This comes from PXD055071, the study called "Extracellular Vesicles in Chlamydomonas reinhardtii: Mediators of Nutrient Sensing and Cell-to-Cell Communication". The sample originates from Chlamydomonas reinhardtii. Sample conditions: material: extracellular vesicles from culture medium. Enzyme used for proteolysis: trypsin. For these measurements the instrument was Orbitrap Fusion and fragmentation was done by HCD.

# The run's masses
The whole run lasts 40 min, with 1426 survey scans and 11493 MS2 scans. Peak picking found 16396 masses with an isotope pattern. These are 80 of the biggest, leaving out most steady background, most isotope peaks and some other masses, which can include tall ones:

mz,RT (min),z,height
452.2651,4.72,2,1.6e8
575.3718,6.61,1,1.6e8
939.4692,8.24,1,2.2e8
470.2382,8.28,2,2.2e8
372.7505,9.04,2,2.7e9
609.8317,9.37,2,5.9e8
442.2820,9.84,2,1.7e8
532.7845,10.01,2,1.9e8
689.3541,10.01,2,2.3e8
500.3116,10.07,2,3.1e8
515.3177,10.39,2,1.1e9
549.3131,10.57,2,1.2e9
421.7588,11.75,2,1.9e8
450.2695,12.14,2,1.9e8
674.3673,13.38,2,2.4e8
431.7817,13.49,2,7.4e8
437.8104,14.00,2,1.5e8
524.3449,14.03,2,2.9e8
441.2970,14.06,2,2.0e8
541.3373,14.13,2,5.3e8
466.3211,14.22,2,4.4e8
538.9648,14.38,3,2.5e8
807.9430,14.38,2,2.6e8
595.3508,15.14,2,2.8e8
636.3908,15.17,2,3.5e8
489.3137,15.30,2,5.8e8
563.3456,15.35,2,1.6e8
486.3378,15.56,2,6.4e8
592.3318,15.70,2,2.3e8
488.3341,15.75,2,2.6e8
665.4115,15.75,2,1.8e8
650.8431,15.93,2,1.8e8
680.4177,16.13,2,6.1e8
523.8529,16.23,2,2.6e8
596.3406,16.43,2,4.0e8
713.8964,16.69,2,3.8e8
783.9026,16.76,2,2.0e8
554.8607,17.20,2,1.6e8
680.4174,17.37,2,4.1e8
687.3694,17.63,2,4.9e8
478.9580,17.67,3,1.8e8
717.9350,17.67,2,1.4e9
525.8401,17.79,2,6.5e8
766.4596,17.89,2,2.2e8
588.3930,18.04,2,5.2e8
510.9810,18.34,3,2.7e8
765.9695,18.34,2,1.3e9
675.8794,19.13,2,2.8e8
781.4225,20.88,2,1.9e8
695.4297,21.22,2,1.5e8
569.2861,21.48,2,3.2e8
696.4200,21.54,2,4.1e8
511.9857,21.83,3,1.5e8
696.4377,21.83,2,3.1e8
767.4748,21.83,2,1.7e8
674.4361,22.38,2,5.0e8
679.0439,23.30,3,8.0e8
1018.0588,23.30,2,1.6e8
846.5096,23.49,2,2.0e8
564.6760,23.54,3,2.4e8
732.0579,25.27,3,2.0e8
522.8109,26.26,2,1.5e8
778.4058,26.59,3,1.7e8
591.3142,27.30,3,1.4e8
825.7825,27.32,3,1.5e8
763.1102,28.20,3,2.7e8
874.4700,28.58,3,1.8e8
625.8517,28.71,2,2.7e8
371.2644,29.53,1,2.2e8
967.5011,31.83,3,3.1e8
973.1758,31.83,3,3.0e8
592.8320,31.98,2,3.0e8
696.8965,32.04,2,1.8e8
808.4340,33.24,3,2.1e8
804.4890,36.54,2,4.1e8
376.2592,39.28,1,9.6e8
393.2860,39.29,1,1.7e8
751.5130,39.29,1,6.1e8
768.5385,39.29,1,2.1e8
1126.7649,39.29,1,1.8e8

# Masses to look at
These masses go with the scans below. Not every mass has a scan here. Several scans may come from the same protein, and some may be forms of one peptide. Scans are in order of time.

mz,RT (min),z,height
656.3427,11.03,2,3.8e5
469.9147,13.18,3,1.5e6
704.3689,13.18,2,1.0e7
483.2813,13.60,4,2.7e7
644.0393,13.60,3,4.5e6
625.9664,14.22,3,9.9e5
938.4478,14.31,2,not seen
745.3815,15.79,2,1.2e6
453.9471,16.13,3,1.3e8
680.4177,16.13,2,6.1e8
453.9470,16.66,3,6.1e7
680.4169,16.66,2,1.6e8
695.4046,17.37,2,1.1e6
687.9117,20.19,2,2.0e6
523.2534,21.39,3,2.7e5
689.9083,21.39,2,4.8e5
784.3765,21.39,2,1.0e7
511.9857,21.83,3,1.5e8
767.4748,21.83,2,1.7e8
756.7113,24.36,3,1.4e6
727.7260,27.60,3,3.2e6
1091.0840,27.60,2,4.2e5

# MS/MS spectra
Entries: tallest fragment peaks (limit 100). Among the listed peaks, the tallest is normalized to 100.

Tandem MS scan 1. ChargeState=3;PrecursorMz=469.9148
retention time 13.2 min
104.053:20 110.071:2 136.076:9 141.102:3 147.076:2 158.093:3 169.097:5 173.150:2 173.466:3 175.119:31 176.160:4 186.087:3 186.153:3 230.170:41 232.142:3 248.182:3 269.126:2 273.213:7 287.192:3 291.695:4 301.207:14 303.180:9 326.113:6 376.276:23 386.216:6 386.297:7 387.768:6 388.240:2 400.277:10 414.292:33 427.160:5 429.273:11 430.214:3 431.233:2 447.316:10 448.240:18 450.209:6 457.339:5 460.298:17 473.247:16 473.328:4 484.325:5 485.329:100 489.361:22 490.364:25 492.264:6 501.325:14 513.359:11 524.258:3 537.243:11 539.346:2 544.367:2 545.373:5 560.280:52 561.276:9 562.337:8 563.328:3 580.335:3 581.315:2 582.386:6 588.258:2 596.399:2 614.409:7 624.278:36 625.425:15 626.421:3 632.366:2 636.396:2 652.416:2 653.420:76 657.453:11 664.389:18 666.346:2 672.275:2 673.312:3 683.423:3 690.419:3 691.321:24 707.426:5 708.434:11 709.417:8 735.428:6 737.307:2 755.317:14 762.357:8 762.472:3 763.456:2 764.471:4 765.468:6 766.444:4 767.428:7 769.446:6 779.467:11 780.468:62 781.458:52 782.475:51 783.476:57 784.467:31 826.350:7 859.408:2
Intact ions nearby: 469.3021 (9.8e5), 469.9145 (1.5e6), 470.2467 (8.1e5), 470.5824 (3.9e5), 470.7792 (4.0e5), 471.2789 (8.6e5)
ID: [TMT6plex]-AIAPAMSSM[Oxidation]AGR
Reliability: secure
Protein: Pherophorin-C2 protein (Q3HTK5)
Annotation:
104.053 → Imm-M
158.093 → y1-NH3
175.119 → y1
230.170 → cleaved tag
232.142 → y2
269.126 → y5++
273.213 → a1
301.207 → b1
303.180 → y3
386.216 → y4-CH4SO
386.297 → a2
414.292 → b2
450.209 → y4
457.339 → a3
473.247 → y5-CH4SO
485.329 → b3
537.243 → y5
560.280 → y6-CH4SO
582.386 → b4
624.278 → y6
625.425 → a5
653.420 → b5
691.321 → y7-CH4SO
737.307 → y7-H2O
755.317 → y7
762.357 → y8-CH4SO
766.444 → b6-H2O
784.467 → b6
826.350 → y8
859.408 → y9-CH4SO

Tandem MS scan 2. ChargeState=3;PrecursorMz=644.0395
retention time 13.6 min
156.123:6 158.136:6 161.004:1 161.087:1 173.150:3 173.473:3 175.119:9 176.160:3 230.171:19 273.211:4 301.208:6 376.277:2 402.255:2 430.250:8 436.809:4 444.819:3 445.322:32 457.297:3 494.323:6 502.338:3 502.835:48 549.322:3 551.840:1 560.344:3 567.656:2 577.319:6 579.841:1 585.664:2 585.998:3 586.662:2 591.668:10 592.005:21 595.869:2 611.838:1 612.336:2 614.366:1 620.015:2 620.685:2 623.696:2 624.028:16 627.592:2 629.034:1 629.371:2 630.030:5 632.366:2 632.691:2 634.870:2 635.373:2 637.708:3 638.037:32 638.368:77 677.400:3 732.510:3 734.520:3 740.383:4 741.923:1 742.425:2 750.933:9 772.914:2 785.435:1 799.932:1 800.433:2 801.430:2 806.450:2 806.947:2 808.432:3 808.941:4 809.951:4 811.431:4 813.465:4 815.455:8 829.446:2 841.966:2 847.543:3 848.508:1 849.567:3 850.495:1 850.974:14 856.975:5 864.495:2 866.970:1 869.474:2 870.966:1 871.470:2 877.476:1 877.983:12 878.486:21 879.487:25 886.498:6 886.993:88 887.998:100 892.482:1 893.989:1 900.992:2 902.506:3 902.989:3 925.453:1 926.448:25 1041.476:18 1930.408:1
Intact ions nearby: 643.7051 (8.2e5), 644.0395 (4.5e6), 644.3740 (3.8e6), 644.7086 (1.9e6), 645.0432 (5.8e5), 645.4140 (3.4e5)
ID: [TMT6plex]-AEFYADDK[TMT6plex]K[TMT6plex]R
Reliability: secure
Protein: Pherophorin-C2 protein (Q3HTK5)
Annotation:
175.119 → y1
230.171 → cleaved tag
273.211 → a1
301.208 → b1
402.255 → a2
430.250 → b2
436.809 → y3-NH3++
445.322 → y3++
494.323 → y4-NH3++
502.835 → y4++
549.322 → a3
551.840 → y5-NH3++
560.344 → y5++
577.319 → b3
595.869 → y6++
638.037 → prec-H2O+++
638.368 → prec-NH3+++
677.400 → y7++
740.383 → b4
741.923 → y8-H2O++
742.425 → y8-NH3++
750.933 → y8++
806.450 → y9-H2O++
806.947 → y9-NH3++
815.455 → y9++
926.448 → b6
1041.476 → b7

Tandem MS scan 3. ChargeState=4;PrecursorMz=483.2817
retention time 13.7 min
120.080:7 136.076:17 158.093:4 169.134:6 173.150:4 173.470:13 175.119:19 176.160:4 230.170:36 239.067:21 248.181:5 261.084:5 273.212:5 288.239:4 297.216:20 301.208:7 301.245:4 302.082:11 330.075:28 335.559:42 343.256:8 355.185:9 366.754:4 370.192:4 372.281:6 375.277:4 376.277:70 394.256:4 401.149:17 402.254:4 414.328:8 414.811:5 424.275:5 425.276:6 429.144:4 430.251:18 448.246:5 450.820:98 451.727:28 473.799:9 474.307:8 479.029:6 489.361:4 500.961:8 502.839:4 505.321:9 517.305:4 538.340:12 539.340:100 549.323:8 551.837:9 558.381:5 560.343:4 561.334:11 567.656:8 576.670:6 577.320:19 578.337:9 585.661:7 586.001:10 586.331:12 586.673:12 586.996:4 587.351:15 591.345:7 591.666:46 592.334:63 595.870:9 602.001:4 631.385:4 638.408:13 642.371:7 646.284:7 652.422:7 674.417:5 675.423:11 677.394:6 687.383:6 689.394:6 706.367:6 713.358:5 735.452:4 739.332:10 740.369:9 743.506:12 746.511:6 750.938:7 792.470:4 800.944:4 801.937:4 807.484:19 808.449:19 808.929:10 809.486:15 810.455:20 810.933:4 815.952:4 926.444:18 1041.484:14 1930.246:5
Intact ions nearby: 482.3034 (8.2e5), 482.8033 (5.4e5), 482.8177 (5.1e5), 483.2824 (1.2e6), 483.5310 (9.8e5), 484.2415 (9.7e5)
Same neutral mass as scan 2, in a different charge state and at about the same time. Recurring here: that scan's b6, b7, y1, y4++, y5++, y6++, y7++ and y8++.
ID: [TMT6plex]-AEFYADDK[TMT6plex]K[TMT6plex]R
Reliability: secure
Protein: Pherophorin-C2 protein (Q3HTK5)
Annotation:
120.080 → Imm-F
136.076 → Imm-Y
158.093 → y1-NH3
175.119 → y1
230.170 → cleaved tag
273.212 → a1
297.216 → y3+++
301.208 → b1
335.559 → y4+++
402.254 → a2
430.251 → b2
479.029 → prec-NH3++++
500.961 → y8+++
502.839 → y4++
549.323 → a3
551.837 → y5-NH3++
560.343 → y5++
577.320 → b3
586.001 → b9+++
586.331 → b9+++ isotope
587.351 → y6-NH3++
595.870 → y6++
677.394 → y7++
740.369 → b4
750.938 → y8++
926.444 → b6
1041.484 → b7

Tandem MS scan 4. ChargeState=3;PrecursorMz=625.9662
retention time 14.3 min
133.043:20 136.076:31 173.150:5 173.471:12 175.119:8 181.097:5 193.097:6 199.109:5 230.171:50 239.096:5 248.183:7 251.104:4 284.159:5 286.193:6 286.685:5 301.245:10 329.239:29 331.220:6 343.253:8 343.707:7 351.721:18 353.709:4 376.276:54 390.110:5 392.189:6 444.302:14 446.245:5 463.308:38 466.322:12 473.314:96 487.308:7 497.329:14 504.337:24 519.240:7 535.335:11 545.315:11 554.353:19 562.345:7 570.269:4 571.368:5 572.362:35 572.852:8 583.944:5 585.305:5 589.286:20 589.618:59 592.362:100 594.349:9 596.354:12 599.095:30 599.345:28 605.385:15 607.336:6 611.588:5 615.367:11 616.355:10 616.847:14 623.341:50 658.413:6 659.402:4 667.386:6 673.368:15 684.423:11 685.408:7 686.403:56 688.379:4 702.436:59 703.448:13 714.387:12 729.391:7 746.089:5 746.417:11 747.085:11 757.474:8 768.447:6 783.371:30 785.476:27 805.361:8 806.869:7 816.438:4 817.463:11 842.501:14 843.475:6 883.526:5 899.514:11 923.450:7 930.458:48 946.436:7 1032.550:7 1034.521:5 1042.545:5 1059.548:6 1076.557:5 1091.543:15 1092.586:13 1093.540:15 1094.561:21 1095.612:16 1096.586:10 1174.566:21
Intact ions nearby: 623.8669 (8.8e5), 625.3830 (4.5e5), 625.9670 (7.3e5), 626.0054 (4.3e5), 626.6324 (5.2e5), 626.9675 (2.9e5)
ID: [TMT6plex]-VPAGC[Carbamidomethyl]TDYC[Carbamidomethyl]C[Carbamidomethyl]SK[TMT6plex]
Reliability: secure
Protein: Pherophorin-C2 protein (Q3HTK5)
Annotation:
133.043 → Imm-C(cam)
136.076 → Imm-Y
230.171 → cleaved tag
301.245 → a1
329.239 → b1
376.276 → y1
392.189 → y4++
463.308 → y2
497.329 → b3
554.353 → b4
623.341 → y3
714.387 → b5
783.371 → y4
930.458 → b7
946.436 → y5

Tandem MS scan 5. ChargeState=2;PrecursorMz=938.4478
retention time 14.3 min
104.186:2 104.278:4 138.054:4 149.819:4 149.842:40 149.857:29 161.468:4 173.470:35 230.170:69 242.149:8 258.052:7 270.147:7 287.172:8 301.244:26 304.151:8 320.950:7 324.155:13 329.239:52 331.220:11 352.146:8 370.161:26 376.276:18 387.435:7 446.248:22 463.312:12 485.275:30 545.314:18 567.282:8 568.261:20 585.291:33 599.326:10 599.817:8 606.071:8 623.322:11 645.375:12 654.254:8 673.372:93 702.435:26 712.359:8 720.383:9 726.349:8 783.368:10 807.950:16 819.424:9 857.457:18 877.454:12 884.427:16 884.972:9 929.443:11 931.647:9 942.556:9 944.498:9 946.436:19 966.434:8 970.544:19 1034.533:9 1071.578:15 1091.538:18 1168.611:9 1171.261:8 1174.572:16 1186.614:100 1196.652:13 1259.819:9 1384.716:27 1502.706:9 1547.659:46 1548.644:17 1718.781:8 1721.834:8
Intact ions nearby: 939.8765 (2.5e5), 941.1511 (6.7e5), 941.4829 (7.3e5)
Same neutral mass as scan 4, at another charge and at about the same time. The peaks in common include scan 4's b1, y1, y2, y4 and y5.
ID: [TMT6plex]-VPAGC[Carbamidomethyl]TDYC[Carbamidomethyl]C[Carbamidomethyl]SK[TMT6plex]
Reliability: probable
Protein: Pherophorin-C2 protein (Q3HTK5)
Annotation:
230.170 → cleaved tag
301.244 → a1
329.239 → b1
376.276 → y1
463.312 → y2
783.368 → y4
929.443 → prec-H2O++
946.436 → y5
1547.659 → y11

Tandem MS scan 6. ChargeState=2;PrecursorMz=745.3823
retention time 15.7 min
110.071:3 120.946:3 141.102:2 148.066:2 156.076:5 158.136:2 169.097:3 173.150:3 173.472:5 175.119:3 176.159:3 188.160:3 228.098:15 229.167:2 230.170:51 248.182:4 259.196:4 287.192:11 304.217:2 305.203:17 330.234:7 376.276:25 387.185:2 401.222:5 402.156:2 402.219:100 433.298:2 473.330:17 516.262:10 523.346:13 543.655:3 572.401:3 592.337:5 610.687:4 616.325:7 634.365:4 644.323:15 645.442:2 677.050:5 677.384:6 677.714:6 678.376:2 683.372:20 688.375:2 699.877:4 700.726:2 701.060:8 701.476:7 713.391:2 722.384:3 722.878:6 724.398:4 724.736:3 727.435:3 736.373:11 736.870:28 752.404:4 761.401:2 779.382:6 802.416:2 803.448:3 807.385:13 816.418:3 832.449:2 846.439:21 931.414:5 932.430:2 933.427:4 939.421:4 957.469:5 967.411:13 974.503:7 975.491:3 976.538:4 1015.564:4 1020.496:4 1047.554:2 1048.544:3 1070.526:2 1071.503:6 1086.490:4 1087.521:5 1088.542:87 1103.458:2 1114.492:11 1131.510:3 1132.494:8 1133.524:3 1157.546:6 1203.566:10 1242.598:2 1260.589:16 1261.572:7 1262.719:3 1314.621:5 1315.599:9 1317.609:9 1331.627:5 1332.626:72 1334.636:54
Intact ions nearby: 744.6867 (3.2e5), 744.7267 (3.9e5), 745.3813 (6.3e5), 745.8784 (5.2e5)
ID: [TMT6plex]-GN[Deamidated]NQYC[Carbamidomethyl]FK[TMT6plex]
Reliability: secure
Protein: Pherophorin-C2 protein (Q3HTK5)
Annotation:
230.170 → cleaved tag
259.196 → a1
287.192 → b1
376.276 → y1
402.219 → b2
516.262 → b3
523.346 → y2
616.325 → a4
644.323 → b4
683.372 → y3
736.373 → prec-H2O++
736.870 → prec-NH3++
807.385 → b5
846.439 → y4
939.421 → a6
957.469 → y5-NH3
967.411 → b6
974.503 → y5
1071.503 → y6-NH3
1086.490 → a7
1088.542 → y6
1114.492 → b7
1203.566 → y7

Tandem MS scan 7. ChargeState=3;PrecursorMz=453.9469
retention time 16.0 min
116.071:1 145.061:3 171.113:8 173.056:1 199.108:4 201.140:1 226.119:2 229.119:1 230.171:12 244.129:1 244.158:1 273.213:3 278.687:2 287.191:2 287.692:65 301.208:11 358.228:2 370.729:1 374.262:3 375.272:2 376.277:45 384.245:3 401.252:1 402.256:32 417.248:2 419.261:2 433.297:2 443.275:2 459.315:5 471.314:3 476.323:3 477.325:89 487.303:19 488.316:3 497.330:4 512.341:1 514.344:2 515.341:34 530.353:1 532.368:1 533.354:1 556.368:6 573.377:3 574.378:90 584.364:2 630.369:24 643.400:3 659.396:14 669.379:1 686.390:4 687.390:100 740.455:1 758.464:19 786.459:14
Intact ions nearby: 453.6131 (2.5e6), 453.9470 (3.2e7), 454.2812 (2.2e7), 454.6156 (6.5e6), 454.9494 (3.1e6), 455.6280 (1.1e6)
ID: [TMT6plex]-ATIN[Deamidated]GVPTK[TMT6plex]
Reliability: secure
Protein: Pherophorin-C2 protein (Q3HTK5)
Annotation:
145.061 → internal N[Deamidated]G-CO
171.113 → internal PT-CO
173.056 → internal N[Deamidated]G
199.108 → internal PT
229.119 → internal IN[Deamidated]
230.171 → cleaved tag
273.213 → a1
278.687 → y3-H2O++
287.692 → y3++
301.208 → b1
374.262 → a2
376.277 → y1
384.245 → b2-H2O
402.256 → b2
459.315 → y2-H2O
477.325 → y2
497.330 → b3-H2O
515.341 → b3
556.368 → y3-H2O
574.378 → y3
630.369 → b4
659.396 → a5
669.379 → b5-H2O
687.390 → b5
758.464 → a6
786.459 → b6

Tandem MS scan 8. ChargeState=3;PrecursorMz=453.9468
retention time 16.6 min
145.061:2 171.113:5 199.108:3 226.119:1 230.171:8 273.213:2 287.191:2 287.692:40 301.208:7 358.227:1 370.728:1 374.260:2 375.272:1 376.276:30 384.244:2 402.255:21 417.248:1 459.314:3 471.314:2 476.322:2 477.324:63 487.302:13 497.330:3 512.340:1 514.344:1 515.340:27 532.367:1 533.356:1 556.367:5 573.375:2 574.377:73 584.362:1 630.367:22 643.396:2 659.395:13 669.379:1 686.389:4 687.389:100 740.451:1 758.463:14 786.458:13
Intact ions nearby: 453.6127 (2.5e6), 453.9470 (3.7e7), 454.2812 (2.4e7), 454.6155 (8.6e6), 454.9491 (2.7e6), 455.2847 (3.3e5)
The same precursor as scan 7. Shared peaks include scan 7's b3, b4, b5, b6, y1, y2, y3 and y3++.
ID: [TMT6plex]-ATIN[Deamidated]GVPTK[TMT6plex]
Reliability: secure
Protein: Pherophorin-C2 protein (Q3HTK5)
Annotation:
171.113 → internal PT-CO
199.108 → internal PT
230.171 → cleaved tag
273.213 → a1
287.692 → y3++
301.208 → b1
374.260 → a2
376.276 → y1
384.244 → b2-H2O
402.255 → b2
459.314 → y2-H2O
477.324 → y2
497.330 → b3-H2O
515.340 → b3
556.367 → y3-H2O
574.377 → y3
630.367 → b4
659.395 → a5
669.379 → b5-H2O
687.389 → b5
758.463 → a6
786.458 → b6

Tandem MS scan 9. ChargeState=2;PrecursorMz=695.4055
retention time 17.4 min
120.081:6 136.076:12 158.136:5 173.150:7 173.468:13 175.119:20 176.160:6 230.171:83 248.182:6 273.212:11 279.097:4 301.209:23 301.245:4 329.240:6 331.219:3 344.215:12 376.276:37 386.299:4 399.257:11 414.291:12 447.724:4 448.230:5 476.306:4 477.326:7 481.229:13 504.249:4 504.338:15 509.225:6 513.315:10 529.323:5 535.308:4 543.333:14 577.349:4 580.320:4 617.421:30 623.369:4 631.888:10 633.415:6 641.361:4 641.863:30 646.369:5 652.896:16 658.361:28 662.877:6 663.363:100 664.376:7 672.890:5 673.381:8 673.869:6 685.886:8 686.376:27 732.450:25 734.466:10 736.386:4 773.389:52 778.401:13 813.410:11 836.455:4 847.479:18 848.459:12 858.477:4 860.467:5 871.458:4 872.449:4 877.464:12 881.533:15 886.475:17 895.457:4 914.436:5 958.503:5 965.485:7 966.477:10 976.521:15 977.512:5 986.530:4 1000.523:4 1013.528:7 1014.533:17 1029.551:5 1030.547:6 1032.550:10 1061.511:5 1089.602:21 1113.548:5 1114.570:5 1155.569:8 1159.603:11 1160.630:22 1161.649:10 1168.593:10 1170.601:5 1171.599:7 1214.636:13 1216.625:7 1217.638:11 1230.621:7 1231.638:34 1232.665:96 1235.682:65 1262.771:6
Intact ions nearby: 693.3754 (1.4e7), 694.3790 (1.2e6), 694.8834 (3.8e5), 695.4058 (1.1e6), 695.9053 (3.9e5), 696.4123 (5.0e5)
ID: [TMT6plex]-ALEDDIQK[TMT6plex]
Reliability: secure
Protein: Ribosome-recycling factor, chloroplastic (CHLRE_03g156050v5, A0A2K3DW10)
Annotation:
230.171 → cleaved tag
273.212 → a1
301.209 → b1
376.276 → y1
386.299 → a2
414.291 → b2
504.338 → y2
543.333 → b3
617.421 → y3
658.361 → b4
732.450 → y4
773.389 → b5
847.479 → y5
858.477 → a6
886.475 → b6
958.503 → y6-H2O
976.521 → y6
1014.533 → b7
1089.602 → y7

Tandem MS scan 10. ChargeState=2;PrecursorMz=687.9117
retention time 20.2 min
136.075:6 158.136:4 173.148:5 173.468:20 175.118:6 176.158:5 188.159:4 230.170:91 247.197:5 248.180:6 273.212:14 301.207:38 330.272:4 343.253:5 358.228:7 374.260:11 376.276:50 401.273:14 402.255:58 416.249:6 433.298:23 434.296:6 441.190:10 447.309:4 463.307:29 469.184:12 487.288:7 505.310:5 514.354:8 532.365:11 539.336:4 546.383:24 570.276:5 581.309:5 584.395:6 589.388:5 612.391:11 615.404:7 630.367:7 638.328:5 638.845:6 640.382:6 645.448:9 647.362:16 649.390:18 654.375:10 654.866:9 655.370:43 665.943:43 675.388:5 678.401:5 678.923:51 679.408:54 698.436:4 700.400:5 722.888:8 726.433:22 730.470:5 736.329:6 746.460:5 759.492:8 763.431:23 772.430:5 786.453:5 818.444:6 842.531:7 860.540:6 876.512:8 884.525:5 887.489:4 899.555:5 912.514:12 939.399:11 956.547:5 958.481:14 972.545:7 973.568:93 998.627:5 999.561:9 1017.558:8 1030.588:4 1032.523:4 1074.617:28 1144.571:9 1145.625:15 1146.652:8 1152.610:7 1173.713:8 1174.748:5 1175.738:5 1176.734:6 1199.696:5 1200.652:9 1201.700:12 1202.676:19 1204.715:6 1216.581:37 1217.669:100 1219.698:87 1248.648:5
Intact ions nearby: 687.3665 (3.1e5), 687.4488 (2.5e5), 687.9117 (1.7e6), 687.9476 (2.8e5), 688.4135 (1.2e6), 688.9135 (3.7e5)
ID: [TMT6plex]-ATPLNWSK[TMT6plex]
Reliability: secure
Protein: Pherophorin-C2 protein (Q3HTK5)
Annotation:
230.170 → cleaved tag
273.212 → a1
301.207 → b1
374.260 → a2
376.276 → y1
402.255 → b2
463.307 → y2
487.288 → y6++
584.395 → a4
612.391 → b4
649.390 → y3
698.436 → a5
726.433 → b5
763.431 → y4
876.512 → y5
884.525 → a6
912.514 → b6
956.547 → y6-NH3
973.568 → y6
1074.617 → y7

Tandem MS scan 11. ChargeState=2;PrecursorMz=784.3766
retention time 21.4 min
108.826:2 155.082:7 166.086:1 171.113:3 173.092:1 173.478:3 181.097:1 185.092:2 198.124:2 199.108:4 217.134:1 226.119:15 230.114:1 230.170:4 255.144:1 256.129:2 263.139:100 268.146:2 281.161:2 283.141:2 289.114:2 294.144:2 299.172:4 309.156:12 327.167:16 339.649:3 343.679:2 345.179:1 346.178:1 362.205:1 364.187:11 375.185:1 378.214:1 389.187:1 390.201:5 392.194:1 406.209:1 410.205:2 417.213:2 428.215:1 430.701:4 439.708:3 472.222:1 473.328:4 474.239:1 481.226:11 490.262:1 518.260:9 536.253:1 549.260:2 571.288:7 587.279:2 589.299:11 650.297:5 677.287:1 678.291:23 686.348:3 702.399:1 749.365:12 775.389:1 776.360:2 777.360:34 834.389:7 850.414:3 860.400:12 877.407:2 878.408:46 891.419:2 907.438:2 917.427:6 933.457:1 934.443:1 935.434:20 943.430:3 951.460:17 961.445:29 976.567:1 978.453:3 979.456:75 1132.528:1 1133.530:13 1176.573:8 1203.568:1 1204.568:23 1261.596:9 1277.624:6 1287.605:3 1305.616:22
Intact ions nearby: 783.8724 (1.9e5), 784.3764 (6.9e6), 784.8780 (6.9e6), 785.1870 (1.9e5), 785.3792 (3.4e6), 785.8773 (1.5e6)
ID: [TMT6plex]-C[Carbamidomethyl]QC[Carbamidomethyl]VTTPGATPF
Reliability: secure
Protein: Pherophorin-C2 protein (Q3HTK5)
Annotation:
155.082 → internal PG
166.086 → y1
171.113 → internal TP-CO
173.092 → internal AT
181.097 → internal TP-H2O
199.108 → internal TP
226.119 → internal PGA
230.114 → internal GAT
230.170 → cleaved tag
256.129 → internal TPG
263.139 → y2
327.167 → internal TPGA
346.178 → y3-H2O
362.205 → a1
364.187 → y3
390.201 → b1
417.213 → y4-H2O
474.239 → y5-H2O
490.262 → a2
518.260 → b2
571.288 → y6-H2O
589.299 → y6
650.297 → a3
678.291 → b3
749.365 → a4
777.360 → b4
850.414 → a5
860.400 → b5-H2O
878.408 → b5
951.460 → a6
961.445 → b6-H2O
979.456 → b6
1133.530 → b8
1176.573 → a9
1204.568 → b9
1277.624 → a10
1287.605 → b10-H2O
1305.616 → b10

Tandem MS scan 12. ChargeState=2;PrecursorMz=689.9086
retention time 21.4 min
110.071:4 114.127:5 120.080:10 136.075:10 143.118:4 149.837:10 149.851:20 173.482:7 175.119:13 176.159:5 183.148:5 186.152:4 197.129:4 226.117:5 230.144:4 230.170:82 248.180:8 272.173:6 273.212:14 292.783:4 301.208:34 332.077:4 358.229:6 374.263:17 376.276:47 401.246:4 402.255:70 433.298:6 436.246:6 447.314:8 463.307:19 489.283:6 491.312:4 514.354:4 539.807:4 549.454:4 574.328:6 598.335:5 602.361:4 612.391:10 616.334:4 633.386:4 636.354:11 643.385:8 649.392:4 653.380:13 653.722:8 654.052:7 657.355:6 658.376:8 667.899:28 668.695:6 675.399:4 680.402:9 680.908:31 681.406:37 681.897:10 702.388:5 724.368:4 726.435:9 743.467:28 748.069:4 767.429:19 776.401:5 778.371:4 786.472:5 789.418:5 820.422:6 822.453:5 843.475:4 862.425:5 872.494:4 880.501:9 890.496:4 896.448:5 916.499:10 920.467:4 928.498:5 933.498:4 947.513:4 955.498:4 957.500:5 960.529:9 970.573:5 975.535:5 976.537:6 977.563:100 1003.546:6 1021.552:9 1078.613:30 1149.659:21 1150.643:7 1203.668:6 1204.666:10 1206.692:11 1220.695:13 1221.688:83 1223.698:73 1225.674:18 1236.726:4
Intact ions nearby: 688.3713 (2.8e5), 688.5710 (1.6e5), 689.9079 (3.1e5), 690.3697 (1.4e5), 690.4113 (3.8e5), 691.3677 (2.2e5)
Compared with scan 10, the neutral mass is about 3.99 Da heavier. The peaks in common include scan 10's b1, b2, b4, b5, y1 and y2. Moved by the same mass: that scan's b6 to 916.499, y3 to 653.380, y4 to 767.429, y5 to 880.501, y6 to 977.563.
ID: [TMT6plex]-ATPLNW[Trp->Kynurenin]SK[TMT6plex]
Reliability: probable
Protein: Pherophorin-C2 protein (Q3HTK5)
Annotation:
230.170 → cleaved tag
273.212 → a1
301.208 → b1
374.263 → a2
376.276 → y1
402.255 → b2
463.307 → y2
489.283 → y6++
539.807 → y7++
612.391 → b4
636.354 → y3-NH3
653.380 → y3
680.908 → prec-H2O++
681.406 → prec-NH3++
726.435 → b5
767.429 → y4
880.501 → y5
916.499 → b6
960.529 → y6-NH3
977.563 → y6
1003.546 → b7
1078.613 → y7

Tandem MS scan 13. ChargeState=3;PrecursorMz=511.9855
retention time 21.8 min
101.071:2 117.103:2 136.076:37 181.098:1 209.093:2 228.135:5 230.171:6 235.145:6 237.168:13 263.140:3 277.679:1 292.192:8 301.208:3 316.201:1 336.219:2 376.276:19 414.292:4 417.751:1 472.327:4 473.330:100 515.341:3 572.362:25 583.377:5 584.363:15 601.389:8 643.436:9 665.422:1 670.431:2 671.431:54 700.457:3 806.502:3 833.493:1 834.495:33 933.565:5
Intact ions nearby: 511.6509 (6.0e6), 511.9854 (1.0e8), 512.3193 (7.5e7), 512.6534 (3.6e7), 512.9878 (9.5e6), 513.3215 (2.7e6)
ID: [TMT6plex]-AITGVYVQPK[TMT6plex]
Reliability: secure
Protein: Pherophorin-C2 protein (Q3HTK5)
Annotation:
101.071 → Imm-Q
136.076 → Imm-Y
228.135 → internal VQ
230.171 → cleaved tag
235.145 → internal VY-CO
237.168 → y2++
263.140 → internal VY
301.208 → b1
376.276 → y1
414.292 → b2
473.330 → y2
515.341 → b3
572.362 → b4
583.377 → y3-H2O
584.363 → y3-NH3
601.389 → y3
643.436 → a5
671.431 → b5
700.457 → y4
806.502 → a6
834.495 → b6
933.565 → b7

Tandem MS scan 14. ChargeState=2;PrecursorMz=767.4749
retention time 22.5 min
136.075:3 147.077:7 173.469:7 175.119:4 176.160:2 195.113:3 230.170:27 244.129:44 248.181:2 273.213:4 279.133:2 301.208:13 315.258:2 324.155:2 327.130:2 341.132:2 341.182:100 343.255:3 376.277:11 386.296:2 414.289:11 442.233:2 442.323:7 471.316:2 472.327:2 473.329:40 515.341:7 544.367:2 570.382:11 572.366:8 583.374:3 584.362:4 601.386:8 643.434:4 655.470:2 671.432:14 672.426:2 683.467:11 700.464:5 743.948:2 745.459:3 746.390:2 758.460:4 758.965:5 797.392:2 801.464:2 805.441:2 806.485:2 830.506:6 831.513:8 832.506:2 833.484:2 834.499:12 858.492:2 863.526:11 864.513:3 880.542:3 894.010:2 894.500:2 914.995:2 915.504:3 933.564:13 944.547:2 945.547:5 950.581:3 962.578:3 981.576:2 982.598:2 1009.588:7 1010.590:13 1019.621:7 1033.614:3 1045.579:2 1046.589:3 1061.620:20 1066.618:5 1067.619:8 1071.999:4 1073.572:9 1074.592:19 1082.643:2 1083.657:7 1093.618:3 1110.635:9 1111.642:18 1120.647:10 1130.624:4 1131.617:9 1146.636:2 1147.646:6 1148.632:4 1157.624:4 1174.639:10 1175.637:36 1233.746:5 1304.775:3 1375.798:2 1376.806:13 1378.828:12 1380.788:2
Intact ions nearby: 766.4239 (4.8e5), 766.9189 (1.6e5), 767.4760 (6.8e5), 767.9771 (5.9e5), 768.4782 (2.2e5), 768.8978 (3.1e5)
The same neutral mass as scan 13, in a different charge state. Recurring here: that scan's b4, b5, b6, b7, y1, y2, y3 and y4.
ID: [TMT6plex]-AITGVYVQPK[TMT6plex]
Reliability: secure
Protein: Pherophorin-C2 protein (Q3HTK5)
Annotation:
136.075 → Imm-Y
230.170 → cleaved tag
273.213 → a1
301.208 → b1
376.277 → y1
386.296 → a2
414.289 → b2
473.329 → y2
515.341 → b3
544.367 → a4
572.366 → b4
583.374 → y3-H2O
584.362 → y3-NH3
601.386 → y3
643.434 → a5
671.432 → b5
700.464 → y4
758.460 → prec-H2O++
758.965 → prec-NH3++
834.499 → b6
863.526 → y5
933.564 → b7
945.547 → y6-NH3
962.578 → y6
1019.621 → y7
1061.620 → b8
1120.647 → y8
1233.746 → y9

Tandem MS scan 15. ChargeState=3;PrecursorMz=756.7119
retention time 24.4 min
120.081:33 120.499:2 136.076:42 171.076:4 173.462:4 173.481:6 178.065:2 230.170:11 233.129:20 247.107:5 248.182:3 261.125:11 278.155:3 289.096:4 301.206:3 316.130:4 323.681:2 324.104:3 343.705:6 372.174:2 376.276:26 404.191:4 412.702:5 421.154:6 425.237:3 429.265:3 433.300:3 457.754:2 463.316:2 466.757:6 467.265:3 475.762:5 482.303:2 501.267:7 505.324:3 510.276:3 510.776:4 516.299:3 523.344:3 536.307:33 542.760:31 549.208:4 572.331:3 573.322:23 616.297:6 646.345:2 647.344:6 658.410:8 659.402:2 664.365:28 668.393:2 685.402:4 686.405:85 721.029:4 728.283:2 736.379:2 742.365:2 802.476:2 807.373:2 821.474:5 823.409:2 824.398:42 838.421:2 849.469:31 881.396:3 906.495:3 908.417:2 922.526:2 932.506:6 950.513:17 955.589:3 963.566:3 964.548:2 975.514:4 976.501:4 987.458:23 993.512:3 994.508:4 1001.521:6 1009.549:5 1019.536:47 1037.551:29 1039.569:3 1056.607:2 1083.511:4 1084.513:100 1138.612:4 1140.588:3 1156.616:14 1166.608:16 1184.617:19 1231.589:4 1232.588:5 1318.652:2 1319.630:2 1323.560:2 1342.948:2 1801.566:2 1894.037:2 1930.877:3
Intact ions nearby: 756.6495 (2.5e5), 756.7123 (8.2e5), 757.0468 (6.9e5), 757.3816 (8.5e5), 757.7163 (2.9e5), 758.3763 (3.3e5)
ID: [TMT6plex]-AQSGLYTSFPYC[Carbamidomethyl]QC[Carbamidomethyl]K[TMT6plex]
Reliability: secure
Protein: Pherophorin-C2 protein (Q3HTK5)
Annotation:
120.081 → Imm-F
136.076 → Imm-Y
230.170 → cleaved tag
233.129 → internal PY-CO
261.125 → internal PY
289.096 → internal C[Carbamidomethyl]Q
301.206 → b1
324.104 → internal YC[Carbamidomethyl]
376.276 → y1
404.191 → y4-NH3++
412.702 → y4++
421.154 → internal PYC[Carbamidomethyl]
429.265 → b2
516.299 → b3
536.307 → y2
542.760 → y6++
573.322 → b4
616.297 → y7++
647.344 → y3-NH3
658.410 → a5
664.365 → y3
668.393 → b5-H2O
686.405 → b5
807.373 → y4-NH3
821.474 → a6
824.398 → y4
849.469 → b6
922.526 → a7
932.506 → b7-H2O
950.513 → b7
987.458 → y5
1009.549 → a8
1019.536 → b8-H2O
1037.551 → b8
1084.513 → y6
1156.616 → a9
1166.608 → b9-H2O
1184.617 → b9
1231.589 → y7
1232.588 → y7 isotope

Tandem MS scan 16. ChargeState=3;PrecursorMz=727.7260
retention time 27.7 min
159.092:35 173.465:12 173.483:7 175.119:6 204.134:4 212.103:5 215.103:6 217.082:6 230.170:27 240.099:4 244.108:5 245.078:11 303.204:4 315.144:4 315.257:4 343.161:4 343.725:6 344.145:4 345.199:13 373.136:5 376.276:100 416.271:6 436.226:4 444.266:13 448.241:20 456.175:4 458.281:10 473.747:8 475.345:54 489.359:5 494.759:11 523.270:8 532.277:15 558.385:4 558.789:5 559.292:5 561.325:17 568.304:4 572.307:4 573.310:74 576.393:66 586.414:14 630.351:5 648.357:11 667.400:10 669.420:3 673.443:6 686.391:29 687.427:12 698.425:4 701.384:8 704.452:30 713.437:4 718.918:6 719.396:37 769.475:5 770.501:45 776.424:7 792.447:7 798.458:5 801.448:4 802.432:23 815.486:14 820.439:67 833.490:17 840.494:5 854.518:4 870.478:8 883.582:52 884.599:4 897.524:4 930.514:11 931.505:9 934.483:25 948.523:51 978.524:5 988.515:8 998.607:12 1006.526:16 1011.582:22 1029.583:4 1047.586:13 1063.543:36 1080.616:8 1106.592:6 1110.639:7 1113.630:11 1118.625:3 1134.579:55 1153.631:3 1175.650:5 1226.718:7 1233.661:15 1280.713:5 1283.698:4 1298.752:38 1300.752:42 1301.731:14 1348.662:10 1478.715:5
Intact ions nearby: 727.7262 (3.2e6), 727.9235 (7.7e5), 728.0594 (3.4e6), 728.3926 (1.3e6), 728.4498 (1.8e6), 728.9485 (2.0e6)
ID: [TMT6plex]-W[Dioxidation]LSATWGAVDEQTVK[TMT6plex]
Reliability: probable
Protein: Pherophorin-C2 protein (Q3HTK5)
Annotation:
159.092 → Imm-W
215.103 → internal VD
217.082 → internal DE-CO
230.170 → cleaved tag
244.108 → internal WG
245.078 → internal DE
315.144 → internal WGA
343.161 → internal GAVD
343.725 → y4-H2O++
344.145 → internal VDE
373.136 → internal DEQ
376.276 → y1
448.241 → b1
475.345 → y2
558.385 → y3-H2O
561.325 → b2
576.393 → y3
630.351 → b3-H2O
648.357 → b3
687.427 → y4-NH3
701.384 → b4-H2O
704.452 → y4
719.396 → b4
792.447 → a5
802.432 → b5-H2O
815.486 → y5-H2O
820.439 → b5
833.490 → y5
930.514 → y6-H2O
948.523 → y6
978.524 → a6
988.515 → b6-H2O
1006.526 → b6
1029.583 → y7-H2O
1047.586 → y7
1063.543 → b7
1106.592 → a8
1118.625 → y8
1134.579 → b8
1175.650 → y9

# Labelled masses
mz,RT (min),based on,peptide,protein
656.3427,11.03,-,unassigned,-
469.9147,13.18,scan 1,[TMT6plex]-AIAPAMSSM[Oxidation]AGR,Pherophorin-C2 protein (Q3HTK5)
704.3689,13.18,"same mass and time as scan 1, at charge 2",[TMT6plex]-AIAPAMSSM[Oxidation]AGR,Pherophorin-C2 protein (Q3HTK5)
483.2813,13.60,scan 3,[TMT6plex]-AEFYADDK[TMT6plex]K[TMT6plex]R,Pherophorin-C2 protein (Q3HTK5)
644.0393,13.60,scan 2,[TMT6plex]-AEFYADDK[TMT6plex]K[TMT6plex]R,Pherophorin-C2 protein (Q3HTK5)
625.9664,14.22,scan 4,[TMT6plex]-VPAGC[Carbamidomethyl]TDYC[Carbamidomethyl]C[Carbamidomethyl]SK[TMT6plex],Pherophorin-C2 protein (Q3HTK5)
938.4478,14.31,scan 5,[TMT6plex]-VPAGC[Carbamidomethyl]TDYC[Carbamidomethyl]C[Carbamidomethyl]SK[TMT6plex],Pherophorin-C2 protein (Q3HTK5)
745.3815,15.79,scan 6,[TMT6plex]-GN[Deamidated]NQYC[Carbamidomethyl]FK[TMT6plex],Pherophorin-C2 protein (Q3HTK5)
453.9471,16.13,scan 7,[TMT6plex]-ATIN[Deamidated]GVPTK[TMT6plex],Pherophorin-C2 protein (Q3HTK5)
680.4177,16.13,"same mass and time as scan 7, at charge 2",[TMT6plex]-ATIN[Deamidated]GVPTK[TMT6plex],Pherophorin-C2 protein (Q3HTK5)
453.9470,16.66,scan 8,[TMT6plex]-ATIN[Deamidated]GVPTK[TMT6plex],Pherophorin-C2 protein (Q3HTK5)
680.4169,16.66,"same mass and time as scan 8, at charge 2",[TMT6plex]-ATIN[Deamidated]GVPTK[TMT6plex],Pherophorin-C2 protein (Q3HTK5)
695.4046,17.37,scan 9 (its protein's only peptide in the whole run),[TMT6plex]-ALEDDIQK[TMT6plex],"Ribosome-recycling factor, chloroplastic (A0A2K3DW10) (rests on one peptide)"
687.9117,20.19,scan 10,[TMT6plex]-ATPLNWSK[TMT6plex],Pherophorin-C2 protein (Q3HTK5)
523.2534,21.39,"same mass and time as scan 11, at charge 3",[TMT6plex]-C[Carbamidomethyl]QC[Carbamidomethyl]VTTPGATPF,Pherophorin-C2 protein (Q3HTK5)
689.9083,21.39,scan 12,[TMT6plex]-ATPLNW[Trp->Kynurenin]SK[TMT6plex],Pherophorin-C2 protein (Q3HTK5)
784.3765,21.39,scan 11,[TMT6plex]-C[Carbamidomethyl]QC[Carbamidomethyl]VTTPGATPF,Pherophorin-C2 protein (Q3HTK5)
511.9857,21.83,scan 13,[TMT6plex]-AITGVYVQPK[TMT6plex],Pherophorin-C2 protein (Q3HTK5)
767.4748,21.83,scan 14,[TMT6plex]-AITGVYVQPK[TMT6plex],Pherophorin-C2 protein (Q3HTK5)
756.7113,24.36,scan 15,[TMT6plex]-AQSGLYTSFPYC[Carbamidomethyl]QC[Carbamidomethyl]K[TMT6plex],Pherophorin-C2 protein (Q3HTK5)
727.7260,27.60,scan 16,[TMT6plex]-W[Dioxidation]LSATWGAVDEQTVK[TMT6plex],Pherophorin-C2 protein (Q3HTK5)
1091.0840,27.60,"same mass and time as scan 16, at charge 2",[TMT6plex]-W[Dioxidation]LSATWGAVDEQTVK[TMT6plex],Pherophorin-C2 protein (Q3HTK5)

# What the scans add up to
- Scans 1, 2, 3, 4, 5, 6, 7, 8, 10, 11, 12, 13, 14, 15 and 16: 10 peptides of Pherophorin-C2 protein (Q3HTK5). These scans cover residues 21-35, 51-58, 63-74, 97-105, 700-723, 755-764, 766-775 and 781-803 of its 853 residues.